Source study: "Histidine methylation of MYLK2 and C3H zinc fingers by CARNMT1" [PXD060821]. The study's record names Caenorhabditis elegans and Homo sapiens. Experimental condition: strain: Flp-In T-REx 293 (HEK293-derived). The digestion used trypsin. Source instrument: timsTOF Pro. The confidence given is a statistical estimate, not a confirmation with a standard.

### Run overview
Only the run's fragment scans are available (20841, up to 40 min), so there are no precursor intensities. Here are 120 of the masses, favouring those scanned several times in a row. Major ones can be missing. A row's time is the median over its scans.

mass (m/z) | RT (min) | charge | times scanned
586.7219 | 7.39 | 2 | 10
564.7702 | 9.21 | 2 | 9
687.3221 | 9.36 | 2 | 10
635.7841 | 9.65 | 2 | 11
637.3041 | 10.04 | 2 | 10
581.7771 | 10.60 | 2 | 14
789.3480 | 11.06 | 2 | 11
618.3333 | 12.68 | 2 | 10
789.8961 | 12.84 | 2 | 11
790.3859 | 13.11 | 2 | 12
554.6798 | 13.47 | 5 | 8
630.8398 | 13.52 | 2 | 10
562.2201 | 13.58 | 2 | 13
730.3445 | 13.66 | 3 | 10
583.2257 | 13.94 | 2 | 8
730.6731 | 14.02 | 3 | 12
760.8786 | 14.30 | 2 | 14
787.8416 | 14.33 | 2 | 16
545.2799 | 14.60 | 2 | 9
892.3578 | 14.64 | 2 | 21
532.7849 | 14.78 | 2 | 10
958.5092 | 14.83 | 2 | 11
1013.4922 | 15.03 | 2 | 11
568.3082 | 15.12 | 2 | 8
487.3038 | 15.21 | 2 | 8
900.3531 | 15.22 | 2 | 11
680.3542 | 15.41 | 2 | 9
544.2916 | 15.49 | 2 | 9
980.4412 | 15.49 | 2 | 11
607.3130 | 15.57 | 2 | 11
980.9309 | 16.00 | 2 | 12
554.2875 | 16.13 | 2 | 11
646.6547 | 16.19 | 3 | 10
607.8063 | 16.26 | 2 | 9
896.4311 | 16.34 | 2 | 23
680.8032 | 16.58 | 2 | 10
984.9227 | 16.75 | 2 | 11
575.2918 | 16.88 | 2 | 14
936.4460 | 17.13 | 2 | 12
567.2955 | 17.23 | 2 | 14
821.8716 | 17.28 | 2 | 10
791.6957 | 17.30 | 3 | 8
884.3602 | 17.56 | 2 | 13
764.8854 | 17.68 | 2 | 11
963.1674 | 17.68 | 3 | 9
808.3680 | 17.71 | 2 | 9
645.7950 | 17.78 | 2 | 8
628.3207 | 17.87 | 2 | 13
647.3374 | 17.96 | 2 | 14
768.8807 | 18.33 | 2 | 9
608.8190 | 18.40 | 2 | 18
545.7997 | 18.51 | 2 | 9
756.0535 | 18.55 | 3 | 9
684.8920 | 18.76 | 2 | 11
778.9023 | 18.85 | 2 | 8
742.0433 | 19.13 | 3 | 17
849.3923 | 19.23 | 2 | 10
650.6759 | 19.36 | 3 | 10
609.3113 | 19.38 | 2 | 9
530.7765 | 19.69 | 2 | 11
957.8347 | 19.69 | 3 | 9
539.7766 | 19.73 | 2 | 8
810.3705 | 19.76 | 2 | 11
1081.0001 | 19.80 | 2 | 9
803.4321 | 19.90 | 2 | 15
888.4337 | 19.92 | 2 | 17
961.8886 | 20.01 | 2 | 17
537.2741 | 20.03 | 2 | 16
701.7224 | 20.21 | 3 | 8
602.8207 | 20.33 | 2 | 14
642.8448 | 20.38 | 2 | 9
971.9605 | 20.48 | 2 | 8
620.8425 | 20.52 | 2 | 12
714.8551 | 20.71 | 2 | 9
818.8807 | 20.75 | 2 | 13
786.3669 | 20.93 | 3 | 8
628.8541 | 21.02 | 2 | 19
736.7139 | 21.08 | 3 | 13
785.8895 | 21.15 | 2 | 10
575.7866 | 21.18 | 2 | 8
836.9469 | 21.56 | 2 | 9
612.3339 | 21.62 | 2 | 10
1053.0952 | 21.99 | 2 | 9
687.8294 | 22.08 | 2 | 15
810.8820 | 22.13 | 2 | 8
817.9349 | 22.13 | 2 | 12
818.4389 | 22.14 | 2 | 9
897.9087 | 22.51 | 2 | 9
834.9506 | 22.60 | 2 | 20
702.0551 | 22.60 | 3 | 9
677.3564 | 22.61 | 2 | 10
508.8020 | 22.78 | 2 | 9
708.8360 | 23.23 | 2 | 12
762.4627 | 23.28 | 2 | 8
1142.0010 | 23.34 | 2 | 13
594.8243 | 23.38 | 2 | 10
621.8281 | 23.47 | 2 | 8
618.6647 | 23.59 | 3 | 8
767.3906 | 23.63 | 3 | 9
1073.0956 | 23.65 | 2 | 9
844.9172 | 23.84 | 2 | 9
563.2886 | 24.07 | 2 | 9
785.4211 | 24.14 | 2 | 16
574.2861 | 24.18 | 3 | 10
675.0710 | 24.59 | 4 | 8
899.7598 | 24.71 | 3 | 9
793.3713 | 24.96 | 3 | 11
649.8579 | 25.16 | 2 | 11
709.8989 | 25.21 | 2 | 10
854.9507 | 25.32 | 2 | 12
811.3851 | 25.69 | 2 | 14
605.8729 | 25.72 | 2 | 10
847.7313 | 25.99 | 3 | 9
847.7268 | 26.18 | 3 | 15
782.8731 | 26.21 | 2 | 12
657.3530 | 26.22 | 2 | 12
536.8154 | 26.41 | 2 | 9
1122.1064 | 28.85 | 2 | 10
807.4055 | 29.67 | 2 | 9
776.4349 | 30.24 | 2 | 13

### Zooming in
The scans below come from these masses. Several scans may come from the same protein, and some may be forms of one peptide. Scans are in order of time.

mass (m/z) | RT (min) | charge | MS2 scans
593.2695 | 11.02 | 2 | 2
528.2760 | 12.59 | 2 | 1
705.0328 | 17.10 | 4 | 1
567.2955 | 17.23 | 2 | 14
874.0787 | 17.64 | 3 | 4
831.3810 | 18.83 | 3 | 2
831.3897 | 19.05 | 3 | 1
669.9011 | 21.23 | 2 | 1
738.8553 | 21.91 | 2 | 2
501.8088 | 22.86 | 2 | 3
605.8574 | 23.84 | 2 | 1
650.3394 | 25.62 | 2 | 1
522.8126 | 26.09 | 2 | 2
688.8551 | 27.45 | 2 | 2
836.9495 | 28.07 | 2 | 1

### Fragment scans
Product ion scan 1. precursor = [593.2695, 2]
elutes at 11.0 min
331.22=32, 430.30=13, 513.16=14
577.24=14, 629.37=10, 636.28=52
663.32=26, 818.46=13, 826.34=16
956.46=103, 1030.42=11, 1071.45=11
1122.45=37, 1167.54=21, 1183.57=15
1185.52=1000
Ranked matches: {"GGDLM(+31.99)AYDRR": "40%"}
Source protein: Heterogeneous nuclear ribonucleoprotein K (HNRNPK, P61978, Homo sapiens), if the peptide is right
Labelled peaks: 331.22 = y2, 577.24 = b6, 663.32 = y5-NH3, 826.34 = y6-NH3, 956.46 = y7, 1185.52 = p

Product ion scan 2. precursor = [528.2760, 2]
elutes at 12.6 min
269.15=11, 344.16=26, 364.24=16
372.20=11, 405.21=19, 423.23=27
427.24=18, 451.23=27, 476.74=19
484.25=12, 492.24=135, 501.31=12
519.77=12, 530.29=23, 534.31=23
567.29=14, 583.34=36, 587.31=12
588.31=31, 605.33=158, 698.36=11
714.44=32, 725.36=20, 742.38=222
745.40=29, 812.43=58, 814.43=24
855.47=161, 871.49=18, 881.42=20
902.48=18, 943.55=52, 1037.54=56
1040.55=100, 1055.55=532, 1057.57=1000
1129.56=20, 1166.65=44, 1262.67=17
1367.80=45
Ranked matches: {"AELHLSTER": "99%"}
Source protein: HAUS augmin-like complex subunit 1 (HAUS1, Q96CS2, Homo sapiens)
Labelled peaks: 405.21 = y3, 423.23 = a4, 451.23 = b4, 484.25 = y8-NH3(2+), 492.24 = y4, 519.77 = p-NH3(2+), 587.31 = y5-H2O, 588.31 = y5-NH3, 605.33 = y5, 725.36 = y6-NH3, 742.38 = y6, 855.47 = y7, 1055.55 = p

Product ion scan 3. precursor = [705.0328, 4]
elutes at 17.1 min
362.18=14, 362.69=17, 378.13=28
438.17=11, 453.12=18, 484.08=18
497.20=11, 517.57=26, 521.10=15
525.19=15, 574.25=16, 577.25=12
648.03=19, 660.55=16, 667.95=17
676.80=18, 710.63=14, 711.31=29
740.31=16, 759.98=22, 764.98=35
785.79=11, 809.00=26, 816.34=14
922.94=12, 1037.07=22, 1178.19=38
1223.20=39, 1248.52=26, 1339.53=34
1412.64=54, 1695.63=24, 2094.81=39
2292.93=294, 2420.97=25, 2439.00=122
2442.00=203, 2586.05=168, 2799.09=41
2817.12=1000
Ranked matches: {"DDFFYEDRNHDDWSHDYDNRR": "90%"}
Source protein: RNA-binding protein 7 (RBM7, Q9Y580, Homo sapiens)
Labelled peaks: 362.18 = y5(2+), 378.13 = b3, 577.25 = y13(3+), 710.63 = y16(3+), 764.98 = y17(3+), 1339.53 = b10, 2094.81 = b16, 2292.93 = y17, 2817.12 = p

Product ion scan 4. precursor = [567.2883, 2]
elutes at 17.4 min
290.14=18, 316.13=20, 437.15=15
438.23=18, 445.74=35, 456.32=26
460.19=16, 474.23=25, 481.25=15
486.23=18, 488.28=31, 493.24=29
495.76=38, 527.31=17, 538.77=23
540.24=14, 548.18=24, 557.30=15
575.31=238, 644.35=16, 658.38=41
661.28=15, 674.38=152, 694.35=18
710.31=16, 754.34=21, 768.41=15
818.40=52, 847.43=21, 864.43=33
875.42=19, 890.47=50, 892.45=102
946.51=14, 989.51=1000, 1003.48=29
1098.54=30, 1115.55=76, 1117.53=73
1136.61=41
Ranked matches: {"GSPW(+31.99)VSVVDR": "90%"}
Source protein: DNA-3-methyladenine glycosylase (MPG, P29372, Homo sapiens)
Labelled peaks: 290.14 = y2, 460.19 = b4, 488.28 = y4, 538.77 = y9(2+), 557.30 = y5-H2O, 575.31 = y5, 674.38 = y6, 875.42 = y7-NH3, 892.45 = y7, 989.51 = y8

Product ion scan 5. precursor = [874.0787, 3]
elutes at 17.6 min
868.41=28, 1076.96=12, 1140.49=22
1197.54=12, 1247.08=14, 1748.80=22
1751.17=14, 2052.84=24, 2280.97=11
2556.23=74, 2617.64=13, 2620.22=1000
Ranked matches: {"KVIQVDEM(+15.99)IVEEEEEEENERK": "60%"}
Source protein: Borealin (CDCA8, Q53HL2, Homo sapiens), if the peptide is right
Labelled peaks: 868.41 = p-NH3(3+), 1140.49 = y18(2+), 2052.84 = y16, 2620.22 = p

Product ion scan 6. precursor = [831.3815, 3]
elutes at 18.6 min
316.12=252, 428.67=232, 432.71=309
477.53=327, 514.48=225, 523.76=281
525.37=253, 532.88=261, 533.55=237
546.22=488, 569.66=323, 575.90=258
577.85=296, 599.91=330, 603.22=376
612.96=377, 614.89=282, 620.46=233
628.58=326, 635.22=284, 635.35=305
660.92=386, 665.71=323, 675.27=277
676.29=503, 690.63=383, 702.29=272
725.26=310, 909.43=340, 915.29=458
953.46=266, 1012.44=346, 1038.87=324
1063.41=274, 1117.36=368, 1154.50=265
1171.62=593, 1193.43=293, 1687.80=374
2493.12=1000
Ranked matches: {"KVIQVDEM(+15.99)IVEEEEEEENER": "60%"}
Source protein: Borealin (CDCA8, Q53HL2, Homo sapiens), if the peptide is right
Labelled peaks: 676.29 = y5, 1063.41 = y8, 1171.62 = b10, 1687.80 = b14

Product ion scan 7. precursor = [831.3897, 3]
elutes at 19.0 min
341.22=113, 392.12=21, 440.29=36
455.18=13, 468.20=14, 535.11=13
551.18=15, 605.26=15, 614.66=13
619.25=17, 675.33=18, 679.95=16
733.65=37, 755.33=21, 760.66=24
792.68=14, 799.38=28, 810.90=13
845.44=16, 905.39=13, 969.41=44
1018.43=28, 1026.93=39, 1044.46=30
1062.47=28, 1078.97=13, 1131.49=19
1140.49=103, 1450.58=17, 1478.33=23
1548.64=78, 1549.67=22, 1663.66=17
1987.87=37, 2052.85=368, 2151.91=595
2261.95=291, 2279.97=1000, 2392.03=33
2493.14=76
Ranked matches: {"VIQVDEM(+15.99)IVEEEEEEENERK": "90%"}
Source protein: Borealin (CDCA8, Q53HL2, Homo sapiens)
Labelled peaks: 341.22 = b3, 440.29 = b4, 675.33 = y5, 760.66 = y18(3+), 969.41 = y15(2+), 1018.43 = y16-NH3(2+), 1026.93 = y16(2+), 1044.46 = y8-H2O, 1062.47 = y8, 1131.49 = y18-H2O(2+), 1140.49 = y18(2+), 1548.64 = y12, 2052.85 = y16, 2151.91 = y17, 2261.95 = y18-H2O, 2279.97 = y18

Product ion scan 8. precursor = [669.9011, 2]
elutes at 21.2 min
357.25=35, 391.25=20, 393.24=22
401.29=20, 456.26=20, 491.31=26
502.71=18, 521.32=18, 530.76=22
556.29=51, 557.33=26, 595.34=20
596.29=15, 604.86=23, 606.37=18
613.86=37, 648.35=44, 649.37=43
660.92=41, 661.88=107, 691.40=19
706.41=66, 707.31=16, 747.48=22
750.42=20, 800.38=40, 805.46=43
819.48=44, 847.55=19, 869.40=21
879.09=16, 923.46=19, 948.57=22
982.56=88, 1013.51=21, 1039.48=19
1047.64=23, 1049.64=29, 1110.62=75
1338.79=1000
Ranked matches: {"KYVTTLLYKPI": "90%"}
Source protein: 5'-AMP-activated protein kinase subunit beta-2 (PRKAB2, O43741, Homo sapiens) (or a close relative)
Labelled peaks: 357.25 = y3, 595.34 = b10-H2O(2+), 706.41 = b6, 819.48 = b7, 948.57 = y8, 982.56 = b8, 1047.64 = y9

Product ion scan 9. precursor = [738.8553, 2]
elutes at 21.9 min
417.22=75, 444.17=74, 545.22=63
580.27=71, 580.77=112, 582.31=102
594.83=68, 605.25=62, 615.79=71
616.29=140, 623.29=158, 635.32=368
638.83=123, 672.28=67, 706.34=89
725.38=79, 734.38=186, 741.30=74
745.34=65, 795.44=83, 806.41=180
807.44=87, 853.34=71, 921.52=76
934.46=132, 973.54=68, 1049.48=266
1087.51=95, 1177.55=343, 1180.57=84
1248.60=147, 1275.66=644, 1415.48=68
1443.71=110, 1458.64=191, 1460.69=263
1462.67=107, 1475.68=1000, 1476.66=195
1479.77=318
Ranked matches: {"DLAQDEAVW(+31.99)LER": "85%"}
Source protein: DNA-3-methyladenine glycosylase (MPG, P29372, Homo sapiens)
Labelled peaks: 444.17 = internal AQDE, 580.27 = y9-H2O(2+), 580.77 = y9-NH3(2+), 615.79 = y10-H2O(2+), 616.29 = y10-NH3(2+), 635.32 = y4, 672.28 = b6, 734.38 = y5, 934.46 = y7, 1049.48 = y8, 1177.55 = y9, 1248.60 = y10

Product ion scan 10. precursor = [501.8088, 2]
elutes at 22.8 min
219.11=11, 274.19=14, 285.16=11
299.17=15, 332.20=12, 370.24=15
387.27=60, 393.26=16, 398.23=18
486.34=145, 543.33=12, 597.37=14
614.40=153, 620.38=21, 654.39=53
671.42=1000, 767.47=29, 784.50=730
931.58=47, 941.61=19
Ranked matches: {"AFLGQVLVR": "99%"}
Source protein: DNA-3-methyladenine glycosylase (MPG, P29372, Homo sapiens)
Labelled peaks: 219.11 = b2, 274.19 = y2, 285.16 = internal GQV, 299.17 = internal LGQ, 332.20 = b3, 370.24 = y3-NH3, 387.27 = y3, 486.34 = y4, 597.37 = y5-NH3, 614.40 = y5, 654.39 = y6-NH3, 671.42 = y6, 767.47 = y7-NH3, 784.50 = y7, 931.58 = y8

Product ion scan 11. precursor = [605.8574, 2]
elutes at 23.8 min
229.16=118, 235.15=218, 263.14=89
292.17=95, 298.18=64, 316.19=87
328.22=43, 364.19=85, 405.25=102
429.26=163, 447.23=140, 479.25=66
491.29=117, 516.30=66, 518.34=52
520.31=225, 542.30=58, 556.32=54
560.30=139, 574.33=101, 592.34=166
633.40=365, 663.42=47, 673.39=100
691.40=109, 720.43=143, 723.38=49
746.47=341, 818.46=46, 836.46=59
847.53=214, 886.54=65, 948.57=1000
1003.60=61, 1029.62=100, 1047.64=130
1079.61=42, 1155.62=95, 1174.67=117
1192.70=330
Relative to scan 8, the neutral mass is about 128.09 Da lighter. Shared peaks include scan 8's y8 and y9. Moved by the same mass: that scan's b7 to 691.40 (b6 here), y3 to 229.16 (y2 here).
Ranked matches: {"YVTTLLYKPI": "99%"}
Source protein: 5'-AMP-activated protein kinase subunit beta-2 (PRKAB2, O43741, Homo sapiens) (or a close relative)
Labelled peaks: 229.16 = y2, 235.15 = a2, 263.14 = b2, 292.17 = internal YK, 298.18 = internal TTL-H2O, 316.19 = internal TTL, 328.22 = internal TLL, 364.19 = b3, 405.25 = internal LYK, 447.23 = b4-H2O, 518.34 = internal LLYK, 520.31 = y4, 560.30 = b5-H2O, 633.40 = y5, 673.39 = b6-H2O, 691.40 = b6, 746.47 = y6, 836.46 = b7-H2O, 847.53 = y7, 948.57 = y8, 1029.62 = y9-H2O, 1047.64 = y9, 1079.61 = b9

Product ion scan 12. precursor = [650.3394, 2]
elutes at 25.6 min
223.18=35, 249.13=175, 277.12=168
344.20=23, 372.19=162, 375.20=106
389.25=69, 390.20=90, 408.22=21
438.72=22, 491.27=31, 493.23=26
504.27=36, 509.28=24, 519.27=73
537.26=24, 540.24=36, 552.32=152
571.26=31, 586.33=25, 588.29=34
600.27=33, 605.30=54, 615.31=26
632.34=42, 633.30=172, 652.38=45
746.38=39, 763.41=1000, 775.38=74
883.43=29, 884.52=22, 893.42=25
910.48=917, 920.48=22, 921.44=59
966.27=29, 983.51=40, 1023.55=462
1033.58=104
Ranked matches: {"EFLFNPYLTR": "99%"}
Source protein: Homeobox protein Hox-B8 (HOXB8, P17481, Homo sapiens) (or a close relative)
Labelled peaks: 249.13 = a2, 277.12 = b2, 372.19 = b3-H2O, 375.20 = internal LFN, 389.25 = y3, 390.20 = b3, 519.27 = b4-H2O, 552.32 = y4, 632.34 = y5-NH3, 633.30 = b5-H2O, 746.38 = y6-NH3, 763.41 = y6, 893.42 = b7-H2O, 910.48 = y7, 1023.55 = y8

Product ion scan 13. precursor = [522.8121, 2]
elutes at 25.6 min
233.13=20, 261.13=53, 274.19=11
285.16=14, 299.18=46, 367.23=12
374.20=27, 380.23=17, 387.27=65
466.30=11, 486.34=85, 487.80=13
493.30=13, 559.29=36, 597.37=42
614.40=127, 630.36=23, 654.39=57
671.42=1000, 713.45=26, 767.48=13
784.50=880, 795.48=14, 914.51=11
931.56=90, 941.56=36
Relative to scan 10, the neutral mass is about 42.01 Da heavier. The peaks in common include scan 10's y2, y3, y4, y5, y6, y7 and y8. Shifted by that mass: that scan's b2 to 261.13, b3 to 374.20.
Ranked matches: {"(+42.01)-AFLGQVLVR": "85%"}
Source protein: DNA-3-methyladenine glycosylase (MPG, P29372, Homo sapiens)
Labelled peaks: 233.13 = a2, 261.13 = b2, 274.19 = y2, 285.16 = internal GQV, 374.20 = b3, 387.27 = y3, 486.34 = y4, 559.29 = b5, 597.37 = y5-NH3, 614.40 = y5, 654.39 = y6-NH3, 671.42 = y6, 767.48 = y7-NH3, 784.50 = y7, 931.56 = y8

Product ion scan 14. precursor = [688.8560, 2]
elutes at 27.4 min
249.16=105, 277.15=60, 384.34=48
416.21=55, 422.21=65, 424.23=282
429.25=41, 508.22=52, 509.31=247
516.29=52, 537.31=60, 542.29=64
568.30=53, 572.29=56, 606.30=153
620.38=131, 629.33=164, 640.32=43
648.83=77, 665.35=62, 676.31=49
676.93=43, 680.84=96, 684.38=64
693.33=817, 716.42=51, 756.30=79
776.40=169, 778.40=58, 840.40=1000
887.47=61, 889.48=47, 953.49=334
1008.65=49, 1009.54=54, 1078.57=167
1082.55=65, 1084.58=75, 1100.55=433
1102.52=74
Ranked matches: {"YLFIFSVANM(+15.99)R": "99%"}
Source protein: mRNA turnover protein 4 homolog (MRTO4, Q9UKD2, Homo sapiens)
Labelled peaks: 249.16 = a2, 277.15 = b2, 424.23 = b3, 509.31 = a4, 537.31 = b4, 606.30 = y5, 676.31 = y6-NH3, 684.38 = b5, 693.33 = y6, 776.40 = y7-CH4SO, 840.40 = y7, 953.49 = y8, 1082.55 = y9-H2O, 1100.55 = y9

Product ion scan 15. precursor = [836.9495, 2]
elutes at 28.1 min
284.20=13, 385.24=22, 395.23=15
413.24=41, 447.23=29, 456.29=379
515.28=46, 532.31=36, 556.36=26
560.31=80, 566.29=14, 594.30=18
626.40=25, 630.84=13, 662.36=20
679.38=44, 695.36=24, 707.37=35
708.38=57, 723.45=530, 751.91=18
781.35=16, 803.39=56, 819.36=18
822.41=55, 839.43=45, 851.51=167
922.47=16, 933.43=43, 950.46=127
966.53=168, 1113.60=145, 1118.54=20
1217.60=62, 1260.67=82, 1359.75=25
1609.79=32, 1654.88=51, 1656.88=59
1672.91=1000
Ranked matches: {"LGLEFFDQPAVPLAR": "99%"}
Source protein: DNA-3-methyladenine glycosylase (MPG, P29372, Homo sapiens)
Labelled peaks: 284.20 = b3, 395.23 = b4-H2O, 413.24 = b4, 447.23 = internal GLEF, 456.29 = y4, 532.31 = a5, 560.31 = b5, 626.40 = y6, 630.84 = y11(2+), 679.38 = a6, 695.36 = y12(2+), 707.37 = b6, 723.45 = y7, 751.91 = y13(2+), 822.41 = b7, 851.51 = y8, 922.47 = a8, 933.43 = b8-NH3, 950.46 = b8, 966.53 = y9, 1113.60 = y10, 1118.54 = b10, 1217.60 = b11, 1260.67 = y11, 1672.91 = p

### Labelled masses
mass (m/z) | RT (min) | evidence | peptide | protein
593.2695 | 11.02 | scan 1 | GGDLM(+31.99)AYDRR (only a guess) | HNRNPK, if the peptide is right
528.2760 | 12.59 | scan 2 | AELHLSTER | HAUS1
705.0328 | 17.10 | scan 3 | DDFFYEDRNHDDWSHDYDNRR | RBM7
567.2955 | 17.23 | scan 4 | GSPW(+31.99)VSVVDR | MPG
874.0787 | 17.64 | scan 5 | KVIQVDEM(+15.99)IVEEEEEEENERK (uncertain) | CDCA8, if the peptide is right
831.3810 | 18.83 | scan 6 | KVIQVDEM(+15.99)IVEEEEEEENER (uncertain) | CDCA8, if the peptide is right
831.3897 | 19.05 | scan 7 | VIQVDEM(+15.99)IVEEEEEEENERK | CDCA8
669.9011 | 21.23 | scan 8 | KYVTTLLYKPI | PRKAB2 (or a close relative)
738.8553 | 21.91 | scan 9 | DLAQDEAVW(+31.99)LER | MPG
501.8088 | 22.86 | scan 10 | AFLGQVLVR | MPG
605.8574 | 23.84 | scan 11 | YVTTLLYKPI | PRKAB2 (or a close relative)
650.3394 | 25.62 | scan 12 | EFLFNPYLTR | HOXB8 (or a close relative)
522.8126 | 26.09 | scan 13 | (+42.01)-AFLGQVLVR | MPG
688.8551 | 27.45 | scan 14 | YLFIFSVANM(+15.99)R | MRTO4
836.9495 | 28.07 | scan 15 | LGLEFFDQPAVPLAR | MPG

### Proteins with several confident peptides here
- Scans 4, 9, 10, 13 and 15: 4 peptides of DNA-3-methyladenine glycosylase (MPG, P29372, Homo sapiens). These scans cover residues 86-109, 235-246 and 281-290 of its 298 residues.
- Scans 8 and 11: 2 peptides of 5'-AMP-activated protein kinase subunit beta-2 (PRKAB2, O43741, Homo sapiens). These scans cover residues 262-272 of its 272 residues. Each could also come from a close relative.